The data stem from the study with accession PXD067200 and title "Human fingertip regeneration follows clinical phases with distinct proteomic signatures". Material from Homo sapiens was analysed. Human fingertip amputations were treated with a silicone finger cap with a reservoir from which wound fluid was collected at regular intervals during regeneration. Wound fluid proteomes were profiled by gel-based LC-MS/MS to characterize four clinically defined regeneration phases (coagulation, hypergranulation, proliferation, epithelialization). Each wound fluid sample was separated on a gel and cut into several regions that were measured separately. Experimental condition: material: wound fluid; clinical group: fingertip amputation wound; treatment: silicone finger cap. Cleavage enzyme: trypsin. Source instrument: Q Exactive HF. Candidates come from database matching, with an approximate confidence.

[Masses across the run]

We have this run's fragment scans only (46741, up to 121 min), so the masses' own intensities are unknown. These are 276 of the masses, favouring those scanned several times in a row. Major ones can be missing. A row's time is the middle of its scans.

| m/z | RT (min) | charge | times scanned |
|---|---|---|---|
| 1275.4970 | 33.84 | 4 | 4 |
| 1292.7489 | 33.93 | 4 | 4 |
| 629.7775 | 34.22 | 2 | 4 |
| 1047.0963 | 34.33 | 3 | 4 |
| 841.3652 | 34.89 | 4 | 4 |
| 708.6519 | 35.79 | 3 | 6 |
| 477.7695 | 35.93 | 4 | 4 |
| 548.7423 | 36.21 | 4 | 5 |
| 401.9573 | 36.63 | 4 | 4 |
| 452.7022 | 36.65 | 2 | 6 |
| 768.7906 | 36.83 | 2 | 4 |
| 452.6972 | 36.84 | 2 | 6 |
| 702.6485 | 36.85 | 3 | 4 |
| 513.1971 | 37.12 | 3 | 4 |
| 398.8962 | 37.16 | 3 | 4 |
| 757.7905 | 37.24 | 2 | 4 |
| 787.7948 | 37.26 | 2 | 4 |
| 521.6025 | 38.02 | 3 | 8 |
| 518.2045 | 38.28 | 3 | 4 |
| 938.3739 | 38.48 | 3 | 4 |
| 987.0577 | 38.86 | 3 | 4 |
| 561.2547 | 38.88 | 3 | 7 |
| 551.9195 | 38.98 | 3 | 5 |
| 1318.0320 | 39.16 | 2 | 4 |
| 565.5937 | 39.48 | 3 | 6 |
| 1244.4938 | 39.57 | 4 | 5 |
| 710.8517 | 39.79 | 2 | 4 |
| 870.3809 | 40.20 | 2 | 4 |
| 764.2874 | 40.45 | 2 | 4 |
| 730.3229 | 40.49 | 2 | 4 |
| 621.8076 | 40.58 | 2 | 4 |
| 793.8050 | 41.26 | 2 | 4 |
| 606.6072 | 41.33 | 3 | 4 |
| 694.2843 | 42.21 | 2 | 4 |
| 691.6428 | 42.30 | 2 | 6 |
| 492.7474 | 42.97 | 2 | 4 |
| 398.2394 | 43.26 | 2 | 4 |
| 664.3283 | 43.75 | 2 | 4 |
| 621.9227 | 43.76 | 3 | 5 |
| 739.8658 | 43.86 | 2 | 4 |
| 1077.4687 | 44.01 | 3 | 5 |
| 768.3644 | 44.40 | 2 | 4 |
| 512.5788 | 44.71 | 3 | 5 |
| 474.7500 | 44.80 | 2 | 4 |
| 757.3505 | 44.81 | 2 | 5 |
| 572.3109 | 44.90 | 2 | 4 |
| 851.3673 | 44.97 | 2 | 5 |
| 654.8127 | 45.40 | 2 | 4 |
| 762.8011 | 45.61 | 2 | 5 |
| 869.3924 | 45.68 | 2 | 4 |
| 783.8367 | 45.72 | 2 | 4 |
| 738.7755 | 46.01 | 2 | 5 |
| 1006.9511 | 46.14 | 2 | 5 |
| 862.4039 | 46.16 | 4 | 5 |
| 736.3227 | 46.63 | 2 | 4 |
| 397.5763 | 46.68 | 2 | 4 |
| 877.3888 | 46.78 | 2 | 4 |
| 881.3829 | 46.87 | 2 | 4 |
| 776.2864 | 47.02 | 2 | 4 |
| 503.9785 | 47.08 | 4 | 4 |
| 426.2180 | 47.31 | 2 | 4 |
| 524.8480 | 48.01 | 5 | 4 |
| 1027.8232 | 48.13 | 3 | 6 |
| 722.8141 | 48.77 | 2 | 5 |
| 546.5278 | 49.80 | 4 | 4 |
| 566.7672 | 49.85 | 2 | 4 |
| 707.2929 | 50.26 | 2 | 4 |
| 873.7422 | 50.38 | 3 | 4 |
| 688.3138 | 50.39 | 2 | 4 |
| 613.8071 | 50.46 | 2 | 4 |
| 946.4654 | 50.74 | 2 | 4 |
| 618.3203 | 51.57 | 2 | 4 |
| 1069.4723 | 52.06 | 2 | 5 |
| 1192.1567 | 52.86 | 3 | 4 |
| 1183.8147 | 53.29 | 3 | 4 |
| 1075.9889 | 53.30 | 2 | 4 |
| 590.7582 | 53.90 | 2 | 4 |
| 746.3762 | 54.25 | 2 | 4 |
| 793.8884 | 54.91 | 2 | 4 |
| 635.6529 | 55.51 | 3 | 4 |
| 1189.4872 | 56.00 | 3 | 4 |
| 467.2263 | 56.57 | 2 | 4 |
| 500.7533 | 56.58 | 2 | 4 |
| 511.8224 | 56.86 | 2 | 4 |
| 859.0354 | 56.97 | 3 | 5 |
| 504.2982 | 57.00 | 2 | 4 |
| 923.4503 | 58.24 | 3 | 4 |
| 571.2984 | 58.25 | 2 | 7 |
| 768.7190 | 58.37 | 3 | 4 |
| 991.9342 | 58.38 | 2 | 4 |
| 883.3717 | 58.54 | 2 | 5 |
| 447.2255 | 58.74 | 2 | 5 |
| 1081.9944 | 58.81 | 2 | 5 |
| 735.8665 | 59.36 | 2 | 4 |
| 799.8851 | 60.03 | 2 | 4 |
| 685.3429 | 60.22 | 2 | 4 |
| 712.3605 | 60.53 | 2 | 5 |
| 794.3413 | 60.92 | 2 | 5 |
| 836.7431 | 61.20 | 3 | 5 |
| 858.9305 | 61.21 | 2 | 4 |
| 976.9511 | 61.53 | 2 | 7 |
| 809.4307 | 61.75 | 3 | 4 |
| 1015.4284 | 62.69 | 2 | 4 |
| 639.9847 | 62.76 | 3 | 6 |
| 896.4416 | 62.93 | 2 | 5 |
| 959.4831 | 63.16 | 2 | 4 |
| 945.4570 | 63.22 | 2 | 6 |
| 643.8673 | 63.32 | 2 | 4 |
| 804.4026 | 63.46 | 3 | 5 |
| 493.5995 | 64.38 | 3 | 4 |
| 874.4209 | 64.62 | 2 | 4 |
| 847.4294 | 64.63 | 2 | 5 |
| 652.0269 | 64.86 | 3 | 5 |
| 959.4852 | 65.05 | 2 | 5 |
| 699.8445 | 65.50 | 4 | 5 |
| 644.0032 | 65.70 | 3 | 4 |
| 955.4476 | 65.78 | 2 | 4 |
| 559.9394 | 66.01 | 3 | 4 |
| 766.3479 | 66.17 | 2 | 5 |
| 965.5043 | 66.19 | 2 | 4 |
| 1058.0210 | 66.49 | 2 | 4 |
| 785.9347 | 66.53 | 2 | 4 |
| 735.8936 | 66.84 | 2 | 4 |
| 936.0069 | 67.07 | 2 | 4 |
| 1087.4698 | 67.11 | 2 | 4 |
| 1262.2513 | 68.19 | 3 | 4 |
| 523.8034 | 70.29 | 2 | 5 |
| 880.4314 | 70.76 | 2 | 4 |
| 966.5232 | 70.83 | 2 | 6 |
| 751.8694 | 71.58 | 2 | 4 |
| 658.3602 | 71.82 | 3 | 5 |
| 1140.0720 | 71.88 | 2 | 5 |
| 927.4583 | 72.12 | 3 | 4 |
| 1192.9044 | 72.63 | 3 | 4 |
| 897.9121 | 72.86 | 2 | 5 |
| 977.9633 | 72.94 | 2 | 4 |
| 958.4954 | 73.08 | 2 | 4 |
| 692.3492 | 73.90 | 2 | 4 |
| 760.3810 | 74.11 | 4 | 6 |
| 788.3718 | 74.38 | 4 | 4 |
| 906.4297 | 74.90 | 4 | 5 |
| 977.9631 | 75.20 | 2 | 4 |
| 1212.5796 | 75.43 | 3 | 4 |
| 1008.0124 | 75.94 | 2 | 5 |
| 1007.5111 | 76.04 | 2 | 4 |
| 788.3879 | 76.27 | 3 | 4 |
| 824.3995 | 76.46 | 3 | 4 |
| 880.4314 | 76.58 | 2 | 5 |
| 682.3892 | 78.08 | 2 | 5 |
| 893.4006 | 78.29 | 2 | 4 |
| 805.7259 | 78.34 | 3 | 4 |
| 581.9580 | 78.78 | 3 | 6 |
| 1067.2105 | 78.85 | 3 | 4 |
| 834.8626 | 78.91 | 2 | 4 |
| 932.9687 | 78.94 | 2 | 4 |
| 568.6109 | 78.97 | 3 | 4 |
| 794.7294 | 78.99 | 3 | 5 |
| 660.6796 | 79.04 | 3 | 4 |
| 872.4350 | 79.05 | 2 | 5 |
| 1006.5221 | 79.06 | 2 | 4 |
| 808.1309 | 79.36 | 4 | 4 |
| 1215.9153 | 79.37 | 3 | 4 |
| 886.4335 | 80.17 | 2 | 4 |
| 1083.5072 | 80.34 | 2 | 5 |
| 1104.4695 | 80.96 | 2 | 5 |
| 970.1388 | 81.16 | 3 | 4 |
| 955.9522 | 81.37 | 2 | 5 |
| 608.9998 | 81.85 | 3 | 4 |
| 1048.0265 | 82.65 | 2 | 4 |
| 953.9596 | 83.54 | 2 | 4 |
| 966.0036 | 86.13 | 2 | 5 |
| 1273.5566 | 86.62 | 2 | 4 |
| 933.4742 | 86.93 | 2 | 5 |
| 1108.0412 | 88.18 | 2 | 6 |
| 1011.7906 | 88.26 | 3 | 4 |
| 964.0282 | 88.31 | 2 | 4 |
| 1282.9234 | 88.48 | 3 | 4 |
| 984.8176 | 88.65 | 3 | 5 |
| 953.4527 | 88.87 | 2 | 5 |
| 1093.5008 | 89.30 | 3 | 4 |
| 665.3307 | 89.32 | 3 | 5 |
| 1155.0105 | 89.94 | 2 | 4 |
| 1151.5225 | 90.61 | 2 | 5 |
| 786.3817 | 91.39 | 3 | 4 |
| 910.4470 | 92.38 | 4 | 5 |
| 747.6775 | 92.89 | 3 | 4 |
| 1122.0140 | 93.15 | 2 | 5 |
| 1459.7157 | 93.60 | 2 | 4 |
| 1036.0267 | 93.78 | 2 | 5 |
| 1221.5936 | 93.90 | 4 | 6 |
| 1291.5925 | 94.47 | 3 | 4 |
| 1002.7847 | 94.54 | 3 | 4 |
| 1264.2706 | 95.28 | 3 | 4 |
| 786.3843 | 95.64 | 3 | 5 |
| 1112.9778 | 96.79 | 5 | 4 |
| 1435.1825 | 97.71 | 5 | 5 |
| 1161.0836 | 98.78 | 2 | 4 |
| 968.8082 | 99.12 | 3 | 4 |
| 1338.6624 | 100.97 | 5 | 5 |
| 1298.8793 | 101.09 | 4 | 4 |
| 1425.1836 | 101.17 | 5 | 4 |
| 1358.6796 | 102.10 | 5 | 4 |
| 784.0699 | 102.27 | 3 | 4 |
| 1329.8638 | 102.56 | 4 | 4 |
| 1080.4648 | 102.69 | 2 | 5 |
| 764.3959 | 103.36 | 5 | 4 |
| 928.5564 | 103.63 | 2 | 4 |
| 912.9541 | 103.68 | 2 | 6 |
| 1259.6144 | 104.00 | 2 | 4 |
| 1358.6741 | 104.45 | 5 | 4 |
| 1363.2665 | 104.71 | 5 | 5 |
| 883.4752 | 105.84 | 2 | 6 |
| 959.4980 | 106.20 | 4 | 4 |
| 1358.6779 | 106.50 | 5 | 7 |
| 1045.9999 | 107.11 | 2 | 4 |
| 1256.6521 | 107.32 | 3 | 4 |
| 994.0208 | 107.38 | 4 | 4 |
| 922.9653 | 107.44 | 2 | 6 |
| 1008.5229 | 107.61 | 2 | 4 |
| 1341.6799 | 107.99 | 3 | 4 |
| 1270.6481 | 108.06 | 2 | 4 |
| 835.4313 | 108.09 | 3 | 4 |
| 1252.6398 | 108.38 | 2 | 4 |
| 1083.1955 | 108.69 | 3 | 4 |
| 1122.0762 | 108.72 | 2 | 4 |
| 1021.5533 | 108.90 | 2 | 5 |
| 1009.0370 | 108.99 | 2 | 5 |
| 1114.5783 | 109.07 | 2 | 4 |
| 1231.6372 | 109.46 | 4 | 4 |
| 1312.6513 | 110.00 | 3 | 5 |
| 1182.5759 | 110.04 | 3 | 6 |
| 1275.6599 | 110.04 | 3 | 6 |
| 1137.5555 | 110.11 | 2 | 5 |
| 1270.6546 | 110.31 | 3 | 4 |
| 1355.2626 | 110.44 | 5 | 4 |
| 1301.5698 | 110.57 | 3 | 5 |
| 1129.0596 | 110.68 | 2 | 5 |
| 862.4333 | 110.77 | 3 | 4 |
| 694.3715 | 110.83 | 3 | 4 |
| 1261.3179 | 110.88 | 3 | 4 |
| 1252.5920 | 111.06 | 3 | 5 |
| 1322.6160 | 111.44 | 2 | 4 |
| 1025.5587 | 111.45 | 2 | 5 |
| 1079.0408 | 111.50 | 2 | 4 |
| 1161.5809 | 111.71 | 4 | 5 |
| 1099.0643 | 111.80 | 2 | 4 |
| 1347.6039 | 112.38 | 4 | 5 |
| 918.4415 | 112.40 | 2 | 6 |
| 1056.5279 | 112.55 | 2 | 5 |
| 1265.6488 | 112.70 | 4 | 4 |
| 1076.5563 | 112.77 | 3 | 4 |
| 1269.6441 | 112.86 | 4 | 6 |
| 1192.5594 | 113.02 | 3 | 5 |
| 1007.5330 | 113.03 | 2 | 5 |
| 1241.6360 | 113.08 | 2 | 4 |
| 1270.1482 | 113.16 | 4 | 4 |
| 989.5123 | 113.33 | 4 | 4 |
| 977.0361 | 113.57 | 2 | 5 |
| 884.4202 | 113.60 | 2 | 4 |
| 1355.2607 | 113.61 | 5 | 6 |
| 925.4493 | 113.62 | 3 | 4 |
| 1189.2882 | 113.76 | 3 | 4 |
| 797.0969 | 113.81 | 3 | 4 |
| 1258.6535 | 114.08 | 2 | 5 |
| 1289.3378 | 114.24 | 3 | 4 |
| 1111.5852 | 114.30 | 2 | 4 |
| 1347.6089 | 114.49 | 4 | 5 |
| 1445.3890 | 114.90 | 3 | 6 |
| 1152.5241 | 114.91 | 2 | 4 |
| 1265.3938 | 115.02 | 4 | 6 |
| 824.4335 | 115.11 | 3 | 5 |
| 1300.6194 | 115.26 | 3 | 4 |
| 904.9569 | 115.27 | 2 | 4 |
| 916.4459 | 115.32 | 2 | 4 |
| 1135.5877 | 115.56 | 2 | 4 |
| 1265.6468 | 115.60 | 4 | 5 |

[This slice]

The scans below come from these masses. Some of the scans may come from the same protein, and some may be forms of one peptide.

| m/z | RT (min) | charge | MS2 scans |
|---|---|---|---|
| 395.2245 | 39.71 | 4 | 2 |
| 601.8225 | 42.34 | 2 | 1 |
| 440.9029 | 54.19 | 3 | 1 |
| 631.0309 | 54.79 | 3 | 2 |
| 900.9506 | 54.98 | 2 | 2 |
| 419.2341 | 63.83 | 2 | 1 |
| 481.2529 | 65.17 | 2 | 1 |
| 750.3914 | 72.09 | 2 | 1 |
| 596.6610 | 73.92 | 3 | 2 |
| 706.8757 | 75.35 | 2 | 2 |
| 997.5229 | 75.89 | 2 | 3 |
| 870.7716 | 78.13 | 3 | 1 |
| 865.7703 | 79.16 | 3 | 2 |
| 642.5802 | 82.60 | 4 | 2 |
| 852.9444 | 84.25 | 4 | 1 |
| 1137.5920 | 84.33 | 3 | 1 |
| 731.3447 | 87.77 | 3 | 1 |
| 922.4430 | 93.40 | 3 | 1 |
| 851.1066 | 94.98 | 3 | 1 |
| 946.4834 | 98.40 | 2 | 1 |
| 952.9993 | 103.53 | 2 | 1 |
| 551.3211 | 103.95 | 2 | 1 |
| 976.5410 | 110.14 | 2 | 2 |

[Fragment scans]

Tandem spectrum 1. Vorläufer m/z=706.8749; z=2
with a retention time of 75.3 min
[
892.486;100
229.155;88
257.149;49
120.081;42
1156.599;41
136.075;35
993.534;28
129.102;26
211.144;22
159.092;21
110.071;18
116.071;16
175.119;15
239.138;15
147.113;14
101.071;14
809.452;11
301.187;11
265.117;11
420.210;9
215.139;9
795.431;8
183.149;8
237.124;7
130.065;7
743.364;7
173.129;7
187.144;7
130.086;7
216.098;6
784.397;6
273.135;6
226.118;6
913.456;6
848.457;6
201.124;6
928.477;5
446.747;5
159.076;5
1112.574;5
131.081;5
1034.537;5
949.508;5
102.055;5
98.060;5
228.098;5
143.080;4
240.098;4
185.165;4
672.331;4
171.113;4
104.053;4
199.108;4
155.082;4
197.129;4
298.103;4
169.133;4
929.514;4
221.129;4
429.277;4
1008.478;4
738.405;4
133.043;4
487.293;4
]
Possible identities:
- [Acetyl]-TIYTPGSTVLYR: 70%
- something else: 30%
Source protein: Complement C3 (C3, P01024), if the peptide is right
Matched peaks: y8 892.486; a2 229.155; b2 257.149; y10 1156.599; imm(Y) 136.075; y9 993.534; a1 116.071; y1 175.119; b2-18 239.138; YT internal 265.117; b3 420.210; y7 795.431; YT-28 internal 237.124; TV-28 internal 173.129; TV internal 201.124; y8^2 446.747; TP-28 internal 171.113; TP internal 199.108; PG internal 155.082; y6 738.405

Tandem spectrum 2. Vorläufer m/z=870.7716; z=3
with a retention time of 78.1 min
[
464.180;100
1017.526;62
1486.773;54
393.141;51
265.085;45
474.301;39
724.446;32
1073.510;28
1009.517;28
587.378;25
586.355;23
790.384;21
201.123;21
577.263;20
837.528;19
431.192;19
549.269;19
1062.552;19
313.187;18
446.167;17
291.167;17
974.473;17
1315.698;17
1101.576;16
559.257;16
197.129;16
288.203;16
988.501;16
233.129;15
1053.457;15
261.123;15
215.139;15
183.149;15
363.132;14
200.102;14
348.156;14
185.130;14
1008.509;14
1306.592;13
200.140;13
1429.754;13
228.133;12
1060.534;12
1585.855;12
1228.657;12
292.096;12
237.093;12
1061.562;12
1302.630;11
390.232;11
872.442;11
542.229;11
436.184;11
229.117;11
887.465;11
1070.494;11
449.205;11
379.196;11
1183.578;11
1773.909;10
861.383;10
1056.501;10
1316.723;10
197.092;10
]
Possible identities:
- TM[Dioxidation]QALPYSTVGNSNNYLHLSVLR: 90%
Source protein: Complement C3 (C3, P01024)
Matched peaks: b4 464.180; y18^2 1017.526; y13 1486.773; b3 393.141; b2 265.085; y4 474.301; y6 724.446; y5 587.378; TV internal 201.123; b5 577.263; y7 837.528; a5 549.269; QAL internal 313.187; b4-18 446.167; y11 1315.698; b5-18 559.257; y2 288.203; PY-28 internal 233.129; PY internal 261.123; M[Dioxidation]QA internal 363.132; QA internal 200.102; PYS internal 348.156; AL internal 185.130; y18-18^2 1008.509; y12 1429.754; y14 1585.855; y10 1228.657; M[Dioxidation]Q internal 292.096; a2 237.093; a4 436.184; y16^2 887.465; PYST internal 449.205; y16 1773.909

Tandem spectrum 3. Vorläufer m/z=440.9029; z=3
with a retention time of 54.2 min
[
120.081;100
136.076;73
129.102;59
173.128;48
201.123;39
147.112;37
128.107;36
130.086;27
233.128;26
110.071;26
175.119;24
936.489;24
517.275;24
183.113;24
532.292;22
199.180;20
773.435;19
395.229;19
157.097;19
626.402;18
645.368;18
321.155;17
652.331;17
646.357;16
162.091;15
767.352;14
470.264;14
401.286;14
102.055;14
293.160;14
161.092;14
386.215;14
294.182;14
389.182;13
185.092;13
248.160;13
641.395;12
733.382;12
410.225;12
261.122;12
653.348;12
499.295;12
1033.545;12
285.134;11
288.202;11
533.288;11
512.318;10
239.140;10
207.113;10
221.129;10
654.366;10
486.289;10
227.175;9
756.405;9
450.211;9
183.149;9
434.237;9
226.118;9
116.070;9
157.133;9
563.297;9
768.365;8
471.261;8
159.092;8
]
Possible identities:
- VTSPYQIHFTK: 99%
Source protein: Complement C3 (C3, P01024)
Matched peaks: imm(F) 120.081; imm(Y) 136.076; y1-18 129.102; a2 173.128; b2 201.123; y1 147.112; y1-17 130.086; PY-28 internal 233.128; imm(H) 110.071; y7 936.489; y8^2 517.275; b2-18 183.113; y4 532.292; y6 773.435; y3 395.229; SP-28 internal 157.097; y5 645.368; PYQ internal 389.182; SP internal 185.092; y2 248.160; PY internal 261.122; y8 1033.545; HF internal 285.134; y6-17 756.405; y2-17^2 116.070

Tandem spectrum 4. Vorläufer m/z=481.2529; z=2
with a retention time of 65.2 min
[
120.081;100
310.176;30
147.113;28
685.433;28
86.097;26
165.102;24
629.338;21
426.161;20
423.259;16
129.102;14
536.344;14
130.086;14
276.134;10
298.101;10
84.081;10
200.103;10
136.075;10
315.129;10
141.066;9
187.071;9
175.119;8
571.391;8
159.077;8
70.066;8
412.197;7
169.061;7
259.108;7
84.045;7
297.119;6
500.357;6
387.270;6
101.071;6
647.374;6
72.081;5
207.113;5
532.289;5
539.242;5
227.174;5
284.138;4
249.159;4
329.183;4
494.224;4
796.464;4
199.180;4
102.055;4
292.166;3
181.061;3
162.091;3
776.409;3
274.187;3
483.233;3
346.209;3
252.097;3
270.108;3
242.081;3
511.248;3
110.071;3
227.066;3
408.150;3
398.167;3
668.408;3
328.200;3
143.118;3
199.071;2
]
Possible identities:
- [Gln->pyro-Glu]-QDAQILYK: 99%
Source protein: Annexin A3 (ANXA3, P12429)
Matched peaks: y2 310.176; y1 147.113; imm(L/I) 86.097; b4 426.161; y3 423.259; y1-18 129.102; y4 536.344; y1-17 130.086; b3 298.101; imm(K-17) 84.081; imm(Y) 136.075; DAQ internal 315.129; a1 84.045; imm(Q) 101.071; y5-17 647.374; b5 539.242; y2-18 292.166; a3 270.108; a5 511.248; b2 227.066; b4-18 408.150; a4 398.167; a2 199.071
Probable second peptide in the scan: FQNALLVR (2+, m/z 480.78): y1 175.119; y2 274.187; b2 276.134; y3 387.270; y4 500.357; y5 571.391; y6 685.433

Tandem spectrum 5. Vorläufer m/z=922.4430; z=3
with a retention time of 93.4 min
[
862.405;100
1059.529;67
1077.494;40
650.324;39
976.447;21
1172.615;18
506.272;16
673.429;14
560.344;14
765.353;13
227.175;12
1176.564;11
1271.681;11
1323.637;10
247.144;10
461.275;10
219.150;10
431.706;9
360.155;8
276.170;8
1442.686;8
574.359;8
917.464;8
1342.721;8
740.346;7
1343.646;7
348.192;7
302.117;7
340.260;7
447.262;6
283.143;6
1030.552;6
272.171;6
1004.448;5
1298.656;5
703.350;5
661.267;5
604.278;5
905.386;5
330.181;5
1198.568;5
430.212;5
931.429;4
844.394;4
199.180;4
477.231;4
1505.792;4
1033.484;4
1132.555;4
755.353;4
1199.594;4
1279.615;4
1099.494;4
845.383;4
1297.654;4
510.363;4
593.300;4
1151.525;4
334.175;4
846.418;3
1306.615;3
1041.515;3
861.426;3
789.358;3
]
Possible identities:
- YFKPGM[Oxidation]PFDLMVFVTNPDGSPAYR: 90%
Source protein: Complement C3 (C3, P01024)
Matched peaks: y8 862.405; y10 1077.494; y6 650.324; y9 976.447; y4 506.272; y7 765.353; y11 1176.564; y12 1323.637; VF internal 247.144; VF-28 internal 219.150; y8^2 431.706; PFD internal 360.155; FK internal 276.170; b12 1442.686; b6 740.346; FVT internal 348.192; PGM[Oxidation] internal 302.117; VFVT internal 447.262; a2 283.143; PFDLMV internal 703.350; PGM[Oxidation]PFD internal 661.267; PFDLM internal 604.278; FVT-18 internal 330.181; KPGM[Oxidation] internal 430.212; y8-18 844.394; b11-64 1279.615; b9 1099.494; y8-17 845.383; y12-17 1306.615
Probable second peptide in the scan: LLIYAVLPTGDVIGDSAK (2+, m/z 923.02): b2 227.175; b3 340.260; y5 477.231; b5 574.359; b6 673.429; y9 861.426; y11 1059.529; y12 1172.615; y13 1271.681; y14 1342.721; y15 1505.792

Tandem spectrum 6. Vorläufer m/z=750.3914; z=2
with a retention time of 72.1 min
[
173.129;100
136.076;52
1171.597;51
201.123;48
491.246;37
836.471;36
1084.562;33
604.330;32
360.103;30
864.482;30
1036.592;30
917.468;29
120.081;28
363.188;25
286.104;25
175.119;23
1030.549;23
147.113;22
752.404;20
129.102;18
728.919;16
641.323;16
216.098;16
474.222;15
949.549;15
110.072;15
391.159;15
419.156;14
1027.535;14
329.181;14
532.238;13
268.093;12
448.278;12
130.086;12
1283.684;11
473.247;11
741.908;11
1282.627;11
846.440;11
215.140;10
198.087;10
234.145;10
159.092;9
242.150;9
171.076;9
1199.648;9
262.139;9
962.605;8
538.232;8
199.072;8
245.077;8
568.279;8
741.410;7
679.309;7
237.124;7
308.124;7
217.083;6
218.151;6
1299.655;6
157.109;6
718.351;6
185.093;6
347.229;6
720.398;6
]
Possible identities:
- SLQSGYLFIQTDK: 99%
Source protein: Complement C3 (C3, P01024)
Matched peaks: a2 173.129; imm(Y) 136.076; y10 1171.597; b2 201.123; y4 491.246; y9 1084.562; y5 604.330; y7 864.482; imm(F) 120.081; y3 363.188; y1 147.113; y1-18 129.102; y11-18^2 641.323; QS internal 216.098; y4-17 474.222; y8 1027.535; b3 329.181; y1-17 130.086; y11-17 1282.627; QS-18 internal 198.087; LQ internal 242.150; y2 262.139; TD-18 internal 199.072; SGY internal 308.124; TD internal 217.083; y11 1299.655

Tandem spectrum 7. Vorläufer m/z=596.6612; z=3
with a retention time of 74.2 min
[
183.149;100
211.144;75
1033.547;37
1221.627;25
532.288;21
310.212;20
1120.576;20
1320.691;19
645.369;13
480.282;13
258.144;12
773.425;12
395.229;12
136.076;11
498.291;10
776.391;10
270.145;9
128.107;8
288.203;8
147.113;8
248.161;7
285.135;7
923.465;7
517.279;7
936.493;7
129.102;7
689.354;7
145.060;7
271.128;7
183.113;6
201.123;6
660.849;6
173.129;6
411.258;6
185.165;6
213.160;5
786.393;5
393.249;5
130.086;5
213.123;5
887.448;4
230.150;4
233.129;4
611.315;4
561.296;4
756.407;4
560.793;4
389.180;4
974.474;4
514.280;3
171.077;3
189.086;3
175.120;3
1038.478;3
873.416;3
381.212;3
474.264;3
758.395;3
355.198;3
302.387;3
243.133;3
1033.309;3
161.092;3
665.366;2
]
Relative to scan 3, the neutral mass is about 467.27 Da heavier. Shared peaks include scan 3's y2, y3, y4, y5, y6, y7, y8 and y8^2.
Possible identities:
- SGIPIVTSPYQIHFTK: 99%
Source protein: Complement C3 (C3, P01024)
Matched peaks: y8 1033.547; y10 1221.627; y4 532.288; PIV internal 310.212; y9 1120.576; y11 1320.691; y5 645.369; b3 258.144; y6 773.425; y3 395.229; imm(Y) 136.076; PIVTS internal 498.291; y1 147.113; y2 248.161; y8^2 517.279; y7 936.493; y1-18 129.102; b2 145.060; y11^2 660.849; PIVT internal 411.258; PYQIHF internal 786.393; y1-17 130.086; a3 230.150; y10^2 611.315; y9^2 M+1 561.296; y6-17 756.407; y9^2 560.793; PYQ internal 389.180; y4-18 514.280; b4 355.198

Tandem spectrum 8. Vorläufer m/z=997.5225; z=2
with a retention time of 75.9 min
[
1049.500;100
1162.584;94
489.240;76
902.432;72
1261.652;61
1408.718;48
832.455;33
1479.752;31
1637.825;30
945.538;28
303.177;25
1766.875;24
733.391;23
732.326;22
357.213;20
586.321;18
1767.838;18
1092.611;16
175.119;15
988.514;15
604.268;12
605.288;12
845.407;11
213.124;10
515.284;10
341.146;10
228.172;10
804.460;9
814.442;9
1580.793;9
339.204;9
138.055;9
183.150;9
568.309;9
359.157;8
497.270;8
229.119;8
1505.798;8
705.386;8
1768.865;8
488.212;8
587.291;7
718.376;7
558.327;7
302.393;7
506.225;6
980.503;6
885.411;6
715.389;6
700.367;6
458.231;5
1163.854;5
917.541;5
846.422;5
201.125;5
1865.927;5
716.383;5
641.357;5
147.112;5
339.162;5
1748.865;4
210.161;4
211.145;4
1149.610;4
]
Possible identities:
- KVEGTAFVIFGIQDGEQR: 99%
Source protein: Complement C3 (C3, P01024)
Matched peaks: y9 1049.500; y10 1162.584; y4 489.240; y8 902.432; y11 1261.652; y12 1408.718; b8 832.455; y13 1479.752; y15 1637.825; b9 945.538; y2 303.177; y16 1766.875; b7 733.391; y6 732.326; b3 357.213; b6 586.321; b10 1092.611; y1 175.119; precursor-18^2 988.514; y5 604.268; y7 845.407; b5 515.284; b2 228.172; a8 804.460; b8-18 814.442; y14 1580.793; b3-18 339.204; b6-18 568.309; EGTA internal 359.157; b5-18 497.270; VE internal 229.119; b14 1505.798; a6 558.327; y8-17 885.411; a9 917.541; VE-28 internal 201.125; y17 1865.927; y16-18 1748.865; b2-18 210.161; b2-17 211.145

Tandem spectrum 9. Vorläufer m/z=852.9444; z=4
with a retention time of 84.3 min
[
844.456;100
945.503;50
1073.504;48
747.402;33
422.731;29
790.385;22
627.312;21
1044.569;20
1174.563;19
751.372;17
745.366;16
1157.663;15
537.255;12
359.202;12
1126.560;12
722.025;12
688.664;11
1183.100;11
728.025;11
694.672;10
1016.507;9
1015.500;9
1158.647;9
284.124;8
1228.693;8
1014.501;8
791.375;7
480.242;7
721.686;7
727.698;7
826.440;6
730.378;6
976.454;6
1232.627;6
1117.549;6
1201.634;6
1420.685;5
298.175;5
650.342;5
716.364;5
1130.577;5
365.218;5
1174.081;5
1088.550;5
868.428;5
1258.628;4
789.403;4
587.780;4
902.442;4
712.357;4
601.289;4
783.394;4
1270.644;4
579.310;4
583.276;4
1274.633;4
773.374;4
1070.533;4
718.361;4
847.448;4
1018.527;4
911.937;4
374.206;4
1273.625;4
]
Possible identities:
- ELKDDLKGDLSGHFEHLM[Oxidation]VALVTPPAVFDAK: 90%
Source protein: Annexin A3 (ANXA3, P12429)
Matched peaks: y8 844.456; y9 945.503; y7 747.402; y8^2 422.731; b12-18^2 627.312; y10 1044.569; b21-17^2 1174.563; b20^3 751.372; y11 1157.663; b20^2 1126.560; b21^2 1183.100; b18^3 694.672; b9 M+2 1016.507; b9 M+1 1015.500; y12 1228.693; b9 1014.501; y4 480.242; b19^3 727.698; y8-18 826.440; y7-17 730.378; b22^2 1232.627; b20-18^2 1117.549; VTP internal 298.175; y6 650.342; PPAV internal 365.218; b21-18^2 1174.081; b16-18^2 902.442; b5 601.289; y5 579.310; b5-18 583.276; b23-17^2 1274.633; y7^2 374.206

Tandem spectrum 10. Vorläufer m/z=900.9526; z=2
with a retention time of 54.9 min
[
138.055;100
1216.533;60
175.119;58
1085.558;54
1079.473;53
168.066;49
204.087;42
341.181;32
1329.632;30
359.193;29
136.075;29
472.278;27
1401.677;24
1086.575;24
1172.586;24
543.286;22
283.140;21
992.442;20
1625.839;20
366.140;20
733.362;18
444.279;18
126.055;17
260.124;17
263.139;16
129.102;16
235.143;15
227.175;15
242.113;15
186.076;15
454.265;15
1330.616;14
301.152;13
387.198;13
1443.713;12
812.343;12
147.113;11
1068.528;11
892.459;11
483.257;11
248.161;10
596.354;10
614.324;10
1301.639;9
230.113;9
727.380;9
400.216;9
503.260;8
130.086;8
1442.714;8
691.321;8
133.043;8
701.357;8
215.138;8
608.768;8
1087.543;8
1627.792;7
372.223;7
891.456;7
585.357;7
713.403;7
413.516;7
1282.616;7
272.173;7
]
Possible identities:
- SATVILHSGSDMVQAER: 99%
Source protein: Complement C3 (C3, P01024)
Matched peaks: y11 1216.533; y1 175.119; y10 1079.473; b4-18 341.181; y12 1329.632; b4 359.193; b5 472.278; y9 992.442; y6 733.362; a5 444.279; b3 260.124; b3-18 242.113; b5-18 454.265; y13 M+1 1443.713; b11 1068.528; y4 503.260; y13 1442.714; y11^2 608.768; b6 585.357

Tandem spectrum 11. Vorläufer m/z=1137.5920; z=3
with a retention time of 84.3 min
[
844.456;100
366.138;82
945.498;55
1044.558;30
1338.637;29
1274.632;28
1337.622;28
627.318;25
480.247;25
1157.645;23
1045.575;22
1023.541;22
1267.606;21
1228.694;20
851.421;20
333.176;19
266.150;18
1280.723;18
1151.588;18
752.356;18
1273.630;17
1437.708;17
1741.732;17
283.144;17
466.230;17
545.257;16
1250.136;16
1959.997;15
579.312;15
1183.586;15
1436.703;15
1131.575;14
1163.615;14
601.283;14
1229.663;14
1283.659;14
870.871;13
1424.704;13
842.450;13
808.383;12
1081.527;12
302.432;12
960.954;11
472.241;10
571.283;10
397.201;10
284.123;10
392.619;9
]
Possible identities:
- ELKDDLKGDLSGHFEHLM[Oxidation]VALVTPPAVFDAK picked at isotope +2: 80%
- ELKDDLKGDLSGH[Oxidation]FEHLMVALVTPPAVFDAK picked at isotope +2: 5%
- something else: 15%
Source protein: Annexin A3 (ANXA3, P12429)
Matched peaks for the leading candidate: y8 844.456; y9 945.498; y10 1044.558; b23-17^2 1274.632; b12-18^2 627.318; y4 480.247; y11 1157.645; y12 1228.694; y3 333.176; PPA internal 266.150; y5 579.312; b5 601.283; b7 842.450; LKDD internal 472.241

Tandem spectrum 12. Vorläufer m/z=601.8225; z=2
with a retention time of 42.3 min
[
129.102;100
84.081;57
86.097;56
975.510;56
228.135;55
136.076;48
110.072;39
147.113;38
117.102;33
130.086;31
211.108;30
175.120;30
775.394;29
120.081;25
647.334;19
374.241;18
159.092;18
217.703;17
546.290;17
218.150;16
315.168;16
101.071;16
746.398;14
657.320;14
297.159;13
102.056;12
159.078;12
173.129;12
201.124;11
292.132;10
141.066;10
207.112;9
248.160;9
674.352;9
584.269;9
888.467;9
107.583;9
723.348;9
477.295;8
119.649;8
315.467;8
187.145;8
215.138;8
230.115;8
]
Possible identities:
- VQSLTQGDGVAK: 99%
Source protein: Complement C3 (C3, P01024)
Matched peaks: y1-18 129.102; imm(K-17) 84.081; imm(L/I) 86.097; y10 975.510; b2 228.135; y1 147.113; y1-17 130.086; b2-17 211.108; y8 775.394; y4 374.241; y6 546.290; y2 218.150; b3 315.168; imm(Q) 101.071; y7-17 657.320; b3-18 297.159; y2-17 201.124; y7 674.352; LT-28 internal 187.145; LT internal 215.138; TQ internal 230.115

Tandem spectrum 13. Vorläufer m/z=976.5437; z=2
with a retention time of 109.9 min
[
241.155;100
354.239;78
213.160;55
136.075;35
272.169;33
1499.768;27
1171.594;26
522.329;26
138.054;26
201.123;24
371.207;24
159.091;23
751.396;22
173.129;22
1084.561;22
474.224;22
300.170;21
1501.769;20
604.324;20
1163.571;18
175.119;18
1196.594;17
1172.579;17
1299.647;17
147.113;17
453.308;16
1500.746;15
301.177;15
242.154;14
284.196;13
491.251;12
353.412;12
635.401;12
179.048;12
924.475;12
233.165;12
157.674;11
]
Compared with scan 6, this peptide measures about 452.30 Da heavier. The peaks in common include scan 6's y1, y4, y5, y9, y10 and y11.
Possible identities:
- [Acetyl]-VVLVSLQSGYLFIQTDK: 85%
- something else: 15%
Source protein: Complement C3 (C3, P01024)
Matched peaks: b2 241.155; b3 354.239; a2 213.160; imm(Y) 136.075; y13 1499.768; y10 1171.594; b5-18 522.329; SL internal 201.123; y6 751.396; SL-28 internal 173.129; y9 1084.561; y4-17 474.224; y5 604.324; y11 1299.647; y1 147.113; b4 453.308; y4 491.251; b6-18 635.401

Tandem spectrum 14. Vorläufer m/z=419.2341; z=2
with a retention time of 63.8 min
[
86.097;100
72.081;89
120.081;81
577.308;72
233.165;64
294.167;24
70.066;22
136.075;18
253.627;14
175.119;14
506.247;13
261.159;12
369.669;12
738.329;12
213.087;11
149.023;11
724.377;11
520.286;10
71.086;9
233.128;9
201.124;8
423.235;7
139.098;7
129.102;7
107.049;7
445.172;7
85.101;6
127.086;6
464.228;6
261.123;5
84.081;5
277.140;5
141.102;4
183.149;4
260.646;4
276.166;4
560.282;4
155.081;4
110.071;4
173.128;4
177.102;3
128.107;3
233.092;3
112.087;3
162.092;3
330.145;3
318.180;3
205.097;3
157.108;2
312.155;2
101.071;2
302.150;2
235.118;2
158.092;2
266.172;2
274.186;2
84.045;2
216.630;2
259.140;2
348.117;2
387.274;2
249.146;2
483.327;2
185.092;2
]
Possible identities:
- LFGPFTR: 99%
Source protein: Cytochrome b-245 light chain (CYBA, P13498)
Matched peaks: imm(L/I) 86.097; imm(F) 120.081; y5 577.308; a2 233.165; imm(P) 70.066; y1 175.119; b2 261.159; y6 724.377; y4 520.286; y3 423.235; GP-28 internal 127.086; y4^2 260.646; y2 276.166; y5-17 560.282; GP internal 155.081; FG-28 internal 177.102; imm(R-17) 112.087; b3 318.180; FG internal 205.097; y1-18 157.108; FGP internal 302.150; y1-17 158.092; y2-17 259.140

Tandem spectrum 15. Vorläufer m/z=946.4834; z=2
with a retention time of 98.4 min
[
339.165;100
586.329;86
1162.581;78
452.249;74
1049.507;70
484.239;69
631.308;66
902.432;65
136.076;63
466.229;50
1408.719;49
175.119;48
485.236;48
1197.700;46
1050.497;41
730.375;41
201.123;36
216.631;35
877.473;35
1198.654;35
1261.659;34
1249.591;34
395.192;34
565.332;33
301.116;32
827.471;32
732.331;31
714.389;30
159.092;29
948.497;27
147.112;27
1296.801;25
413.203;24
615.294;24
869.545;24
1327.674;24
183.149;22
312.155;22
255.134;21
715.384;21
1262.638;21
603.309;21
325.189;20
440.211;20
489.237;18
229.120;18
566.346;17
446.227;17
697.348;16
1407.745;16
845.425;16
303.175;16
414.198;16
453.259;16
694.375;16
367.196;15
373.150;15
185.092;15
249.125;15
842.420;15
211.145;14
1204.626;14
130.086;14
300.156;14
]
Against scan 8, this peptide measures about 102.08 Da lighter. Shared peaks include scan 8's y2, y4, y6, y8, y9, y10, y11 and y12. Moved by the same mass: scan 8's b3 to 255.134 (b2 here), b5 to 413.203 (b4 here), b6 to 484.239 (b5 here), b7 to 631.308 (b6 here), b8 to 730.375 (b7 here).
Possible identities:
- [Delta:H(2)C(2)]-VEGTAFVIFGIQDGEQR: 90%
Source protein: Complement C3 (C3, P01024)
Matched peaks: y10 1162.581; y9 1049.507; b5 484.239; b6 631.308; y8 902.432; b5-18 466.229; y12 1408.719; y1 175.119; b7 730.375; y11 1261.659; b4-18 395.192; QDG internal 301.116; y6 732.331; b4 413.203; b3 312.155; b2 255.134; a6 603.309; y4 489.237; y2 303.175; GIQD internal 414.198

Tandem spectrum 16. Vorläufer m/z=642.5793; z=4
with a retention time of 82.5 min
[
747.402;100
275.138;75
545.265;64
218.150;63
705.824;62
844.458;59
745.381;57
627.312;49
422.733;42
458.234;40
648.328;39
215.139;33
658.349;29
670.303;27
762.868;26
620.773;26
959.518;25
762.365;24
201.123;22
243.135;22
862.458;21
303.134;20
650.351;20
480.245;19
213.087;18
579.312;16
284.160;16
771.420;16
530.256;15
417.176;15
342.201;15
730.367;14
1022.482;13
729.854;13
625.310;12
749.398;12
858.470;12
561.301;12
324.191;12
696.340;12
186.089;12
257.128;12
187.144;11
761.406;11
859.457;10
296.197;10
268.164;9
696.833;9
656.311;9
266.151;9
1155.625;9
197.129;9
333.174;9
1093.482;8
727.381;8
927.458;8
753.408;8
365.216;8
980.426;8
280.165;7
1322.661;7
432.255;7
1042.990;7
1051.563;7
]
Relative to scan 9, this peptide measures about 841.46 Da lighter. Shared peaks include scan 9's y4, y5, y6, y7, y8 and y8^2. Moved by the same mass, divided by the ion's charge: that scan's b20^2 to 705.824 (b13^2 here), b21^2 to 762.365 (b14^2 here).
Possible identities:
- GDLSGHFEHLM[Oxidation]VALVTPPAVFDAK: 99%
Source protein: Annexin A3 (ANXA3, P12429)
Matched peaks: y7 747.402; y2 218.150; b13^2 705.824; y8 844.458; PPAVFD internal 627.312; y8^2 422.733; b12^2 670.303; b14^2 M+1 762.868; b11^2 620.773; b14^2 762.365; y2-17 201.123; y6 650.351; y4 480.245; y5 579.312; PAVFD internal 530.256; y7-17 730.367; y5-18 561.301; y21^3 761.406; PAV internal 268.164; b13-18^2 696.833; PPA internal 266.151; y3 333.174; PPAV internal 365.216; b9 980.426

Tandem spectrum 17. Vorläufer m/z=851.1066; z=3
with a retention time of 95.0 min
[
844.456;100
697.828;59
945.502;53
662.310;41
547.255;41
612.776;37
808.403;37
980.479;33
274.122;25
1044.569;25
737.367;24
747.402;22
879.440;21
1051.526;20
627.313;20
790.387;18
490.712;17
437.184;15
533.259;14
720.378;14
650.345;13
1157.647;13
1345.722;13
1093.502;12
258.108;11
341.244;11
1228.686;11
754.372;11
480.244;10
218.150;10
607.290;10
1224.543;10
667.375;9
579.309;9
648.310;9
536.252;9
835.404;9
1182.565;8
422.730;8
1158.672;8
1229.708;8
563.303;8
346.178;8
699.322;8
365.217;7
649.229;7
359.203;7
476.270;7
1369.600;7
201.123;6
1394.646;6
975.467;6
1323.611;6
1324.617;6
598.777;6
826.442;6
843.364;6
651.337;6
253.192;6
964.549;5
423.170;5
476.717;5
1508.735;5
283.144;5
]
Relative to scan 16, the neutral mass is about 15.99 Da lighter. The peaks in common include that scan's y2, y4, y5, y6, y7, y8 and y8^2. Moved by the same mass, divided by the ion's charge: that scan's b11^2 to 612.776, b12^2 to 662.310, b13^2 to 697.828, b14^2 to 754.372.
Possible identities:
- GDLSGHFEHLMVALVTPPAVFDAK: 98%
Source protein: Annexin A3 (ANXA3, P12429)
Matched peaks: y8 844.456; b13^2 697.828; y9 945.502; b12^2 662.310; b10^2 547.255; b11^2 612.776; y10 1044.569; y7 747.402; PPAVFD internal 627.313; b9^2 490.712; y6 650.345; y11 1157.647; b10 1093.502; y12 1228.686; b14^2 754.372; y4 480.244; y2 218.150; b11 1224.543; y5 579.309; y8^2 422.730; PPAV internal 365.217; y2-17 201.123; b13 1394.646; b12 1323.611; b12 M+1 1324.617; y8-18 826.442; b8 843.364
Probable second peptide in the scan: LC[Carbamidomethyl]YVALDFEQEMATAASSSSLEK (3+, m/z 850.73): b2 274.122; b3 437.184; y4 476.270; b4 536.252; y5 563.303; b5 607.290; b6 720.378; y7 737.367; y8 808.403; b7 835.404; y9 879.440; y11 1051.526; y12 1182.565

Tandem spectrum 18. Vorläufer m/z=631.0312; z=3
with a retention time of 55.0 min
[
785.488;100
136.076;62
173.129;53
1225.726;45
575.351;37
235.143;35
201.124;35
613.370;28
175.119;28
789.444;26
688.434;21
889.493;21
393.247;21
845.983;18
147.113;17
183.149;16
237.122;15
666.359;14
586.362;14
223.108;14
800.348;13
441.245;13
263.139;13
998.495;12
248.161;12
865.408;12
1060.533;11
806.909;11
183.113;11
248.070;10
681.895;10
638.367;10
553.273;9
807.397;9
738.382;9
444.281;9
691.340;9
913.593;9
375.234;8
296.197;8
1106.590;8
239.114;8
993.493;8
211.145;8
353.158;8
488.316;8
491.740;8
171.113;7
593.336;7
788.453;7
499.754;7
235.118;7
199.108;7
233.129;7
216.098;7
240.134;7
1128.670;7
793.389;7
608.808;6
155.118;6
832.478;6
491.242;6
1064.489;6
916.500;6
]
Possible identities:
- LSINTHPSQKPLSITVR: 99%
Source protein: Complement C3 (C3, P01024)
Matched peaks: y7 785.488; a2 173.129; y11 1225.726; y5 575.351; b2 201.124; y11^2 613.370; y1 175.119; y14^2 789.444; y6 688.434; y16^2 889.493; y7^2 393.247; y15^2 845.983; PL-28 internal 183.149; b6 666.359; PSQK internal 441.245; b2-18 183.113; y12^2 681.895; y3 375.234; b3-18 296.197; b10 1106.590; TH internal 239.114; PL internal 211.145; NTH internal 353.158; y4 488.316; y16^3 593.336; HP internal 235.118; NT internal 216.098; y10 1128.670

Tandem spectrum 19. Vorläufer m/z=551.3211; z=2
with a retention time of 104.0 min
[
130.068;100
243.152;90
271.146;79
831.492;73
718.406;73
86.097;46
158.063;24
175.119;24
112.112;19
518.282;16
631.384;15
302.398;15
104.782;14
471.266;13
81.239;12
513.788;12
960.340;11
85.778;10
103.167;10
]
Possible identities:
- [Delta:H(2)C(2)]-MLISILTER: 90%
Source protein: Annexin A3 (ANXA3, P12429)
Matched peaks: a1 130.068; a2 243.152; b2 271.146; y7 831.492; y6 718.406; imm(L/I) 86.097; b1 158.063; y1 175.119; y5 631.384; b4 471.266

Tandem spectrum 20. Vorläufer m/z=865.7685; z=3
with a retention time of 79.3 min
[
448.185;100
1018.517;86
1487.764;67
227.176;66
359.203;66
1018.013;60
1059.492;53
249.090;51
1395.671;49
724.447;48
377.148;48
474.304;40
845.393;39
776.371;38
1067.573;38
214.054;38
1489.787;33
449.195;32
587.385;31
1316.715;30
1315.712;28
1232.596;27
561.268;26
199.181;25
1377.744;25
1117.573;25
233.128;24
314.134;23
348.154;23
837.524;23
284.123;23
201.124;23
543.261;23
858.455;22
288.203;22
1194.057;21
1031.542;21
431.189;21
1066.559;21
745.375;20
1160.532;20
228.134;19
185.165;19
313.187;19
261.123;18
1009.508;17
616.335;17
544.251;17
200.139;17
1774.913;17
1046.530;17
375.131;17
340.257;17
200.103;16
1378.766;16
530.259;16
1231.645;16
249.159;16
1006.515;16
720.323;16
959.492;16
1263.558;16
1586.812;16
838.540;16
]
Compared with scan 2, the neutral mass is about 15.01 Da lighter. Shared peaks include that scan's y2, y4, y5, y6, y7 and y11.
Possible identities:
- TM[Oxidation]QALPYSTVGN[Deamidated]SNNYLHLSVLR: 70%
- TM[Oxidation]QALPYSTVGNSN[Deamidated]NYLHLSVLR: 10%
- TM[Oxidation]QALPYSTVGNSNN[Deamidated]YLHLSVLR: 10%
Source protein: Complement C3 (C3, P01024)
Matched peaks for the leading candidate: b4 448.185; y18^2 M+1 1018.517; y13 1487.764; y18^2 1018.013; b2 249.090; y6 724.447; b3 377.148; y4 474.304; y5 587.385; y11 M+1 1316.715; y11 1315.712; b5 561.268; PYS internal 348.154; y7 837.524; b5-18 543.261; y2 288.203; QAL internal 313.187; y18-17^2 1009.508; b5-17 544.251; y16 1774.913; b12-17 1263.558; y14 1586.812

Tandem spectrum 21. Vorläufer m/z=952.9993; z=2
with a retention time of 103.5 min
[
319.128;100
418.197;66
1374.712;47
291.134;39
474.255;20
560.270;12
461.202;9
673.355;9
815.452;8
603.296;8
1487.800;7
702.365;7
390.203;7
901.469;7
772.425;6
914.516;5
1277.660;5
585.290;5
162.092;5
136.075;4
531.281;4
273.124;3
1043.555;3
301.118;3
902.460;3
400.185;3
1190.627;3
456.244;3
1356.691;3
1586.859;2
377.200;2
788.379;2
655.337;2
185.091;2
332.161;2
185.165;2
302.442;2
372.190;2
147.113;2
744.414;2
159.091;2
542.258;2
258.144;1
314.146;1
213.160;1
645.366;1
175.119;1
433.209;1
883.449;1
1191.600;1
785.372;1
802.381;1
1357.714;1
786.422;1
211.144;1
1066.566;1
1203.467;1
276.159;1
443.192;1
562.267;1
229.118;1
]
Possible identities:
- [Delta:H(2)C(2)]-EYVLPSFEVIVEPTEK: 90%
Source protein: Complement C3 (C3, P01024)
Matched peaks: b2 319.128; b3 418.197; y12 1374.712; a2 291.134; y4 474.255; PSFEV internal 560.270; PSFE internal 461.202; PSFEVI internal 673.355; y7 815.452; y5 603.296; y13 1487.800; y6 702.365; a3 390.203; y8 914.516; y11 1277.660; y5-18 585.290; imm(Y) 136.075; b4 531.281; y9 1043.555; b2-18 301.118; b3-18 400.185; y10 1190.627; y4-18 456.244; y12-18 1356.691; y14 1586.859; y3 377.200; PS internal 185.091; PSF internal 332.161; VL-28 internal 185.165; y1 147.113; y2-18 258.144; VL internal 213.160; LP internal 211.144; EV internal 229.118

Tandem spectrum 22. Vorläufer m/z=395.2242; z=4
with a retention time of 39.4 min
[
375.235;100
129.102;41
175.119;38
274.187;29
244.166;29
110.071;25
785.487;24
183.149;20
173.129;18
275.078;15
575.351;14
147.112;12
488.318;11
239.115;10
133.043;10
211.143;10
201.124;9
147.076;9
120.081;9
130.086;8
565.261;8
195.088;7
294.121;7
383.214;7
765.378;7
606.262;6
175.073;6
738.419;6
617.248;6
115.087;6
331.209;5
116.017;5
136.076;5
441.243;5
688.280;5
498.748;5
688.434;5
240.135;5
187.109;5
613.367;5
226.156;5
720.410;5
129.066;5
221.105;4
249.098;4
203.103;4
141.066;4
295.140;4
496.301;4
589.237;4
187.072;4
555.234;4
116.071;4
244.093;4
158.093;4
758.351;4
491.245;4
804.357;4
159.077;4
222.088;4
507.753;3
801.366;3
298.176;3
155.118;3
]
Compared with scan 18, this peptide measures about 313.20 Da lighter. Recurring here: scan 18's y1, y3, y4, y5, y6, y7 and y11^2.
Possible identities:
- NTHPSQKPLSITVR: 99%
Source protein: Complement C3 (C3, P01024)
Matched peaks: y3 375.235; y1 175.119; y2 274.187; imm(H) 110.071; y7 785.487; y5 575.351; y4 488.318; PSQK internal 441.243; y6 688.434; y11^2 613.367; y1-17 158.093; PLS internal 298.176

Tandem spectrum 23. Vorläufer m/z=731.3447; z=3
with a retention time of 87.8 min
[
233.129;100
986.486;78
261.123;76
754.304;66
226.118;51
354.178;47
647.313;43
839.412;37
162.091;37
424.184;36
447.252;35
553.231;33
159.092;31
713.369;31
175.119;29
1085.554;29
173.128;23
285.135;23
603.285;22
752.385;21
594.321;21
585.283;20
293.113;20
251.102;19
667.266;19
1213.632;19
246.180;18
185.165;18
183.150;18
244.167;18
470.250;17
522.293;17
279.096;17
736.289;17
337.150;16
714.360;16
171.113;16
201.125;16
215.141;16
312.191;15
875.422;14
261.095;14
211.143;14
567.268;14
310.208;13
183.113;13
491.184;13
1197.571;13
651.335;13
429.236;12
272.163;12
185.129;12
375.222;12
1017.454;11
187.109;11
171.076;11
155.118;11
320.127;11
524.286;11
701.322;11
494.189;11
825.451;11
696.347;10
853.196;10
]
Possible identities:
- [Delta:H(2)C(2)]-AYYENSPQQVFSTEFEVK: 90%
Source protein: Complement C3 (C3, P01024)
Matched peaks: a2 233.129; y8 986.486; b2 261.123; b6 754.304; PQQ internal 354.178; y7 839.412; b3 424.184; b4 553.231; y9 1085.554; y6 752.385; b5 667.266; y2 246.180; y4 522.293; b6-18 736.289; y5 651.335; y3 375.222; YENS internal 494.189

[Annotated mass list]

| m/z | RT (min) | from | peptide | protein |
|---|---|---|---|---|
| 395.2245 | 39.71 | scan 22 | NTHPSQKPLSITVR | C3 |
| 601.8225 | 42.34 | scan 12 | VQSLTQGDGVAK | C3 |
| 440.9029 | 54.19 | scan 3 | VTSPYQIHFTK | C3 |
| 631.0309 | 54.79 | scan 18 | LSINTHPSQKPLSITVR | C3 |
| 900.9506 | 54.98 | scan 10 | SATVILHSGSDMVQAER | C3 |
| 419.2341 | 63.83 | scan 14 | LFGPFTR | CYBA |
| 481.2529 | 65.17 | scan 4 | [Gln->pyro-Glu]-QDAQILYK | ANXA3 |
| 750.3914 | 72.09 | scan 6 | SLQSGYLFIQTDK | C3 |
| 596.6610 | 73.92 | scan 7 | SGIPIVTSPYQIHFTK | C3 |
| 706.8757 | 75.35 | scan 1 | [Acetyl]-TIYTPGSTVLYR (uncertain) | C3, if the peptide is right |
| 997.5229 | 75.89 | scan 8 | KVEGTAFVIFGIQDGEQR | C3 |
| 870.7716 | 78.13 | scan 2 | TM[Dioxidation]QALPYSTVGNSNNYLHLSVLR | C3 |
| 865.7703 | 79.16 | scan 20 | TM[Oxidation]QALPYSTVGN[Deamidated]SNNYLHLSVLR (site uncertain) | C3 |
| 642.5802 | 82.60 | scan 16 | GDLSGHFEHLM[Oxidation]VALVTPPAVFDAK | ANXA3 |
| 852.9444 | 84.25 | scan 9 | ELKDDLKGDLSGHFEHLM[Oxidation]VALVTPPAVFDAK | ANXA3 |
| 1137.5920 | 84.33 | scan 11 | ELKDDLKGDLSGHFEHLM[Oxidation]VALVTPPAVFDAK picked at isotope +2 (site uncertain) | ANXA3 |
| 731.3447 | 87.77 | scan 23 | [Delta:H(2)C(2)]-AYYENSPQQVFSTEFEVK | C3 |
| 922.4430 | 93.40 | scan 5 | YFKPGM[Oxidation]PFDLMVFVTNPDGSPAYR | C3 |
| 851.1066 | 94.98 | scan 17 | GDLSGHFEHLMVALVTPPAVFDAK | ANXA3 |
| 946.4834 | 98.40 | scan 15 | [Delta:H(2)C(2)]-VEGTAFVIFGIQDGEQR | C3 |
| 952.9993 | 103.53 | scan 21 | [Delta:H(2)C(2)]-EYVLPSFEVIVEPTEK | C3 |
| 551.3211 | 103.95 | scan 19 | [Delta:H(2)C(2)]-MLISILTER | ANXA3 |
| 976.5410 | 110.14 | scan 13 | [Acetyl]-VVLVSLQSGYLFIQTDK | C3 |

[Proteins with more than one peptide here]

- Scans 2, 3, 5, 6, 7, 8, 10, 12, 13, 15, 18, 20, 21, 22 and 23: 14 peptides of Complement C3 (C3, P01024). These scans cover residues 120-136, 208-241, 264-281, 327-359, 363-386, 397-425 and 440-462 of its 1663 residues. Scan 1 may belong here too.
- Scans 4, 9, 11, 16, 17 and 19: 4 peptides of Annexin A3 (ANXA3, P12429). These scans cover residues 40-48, 67-97 and 177-184 of its 323 residues.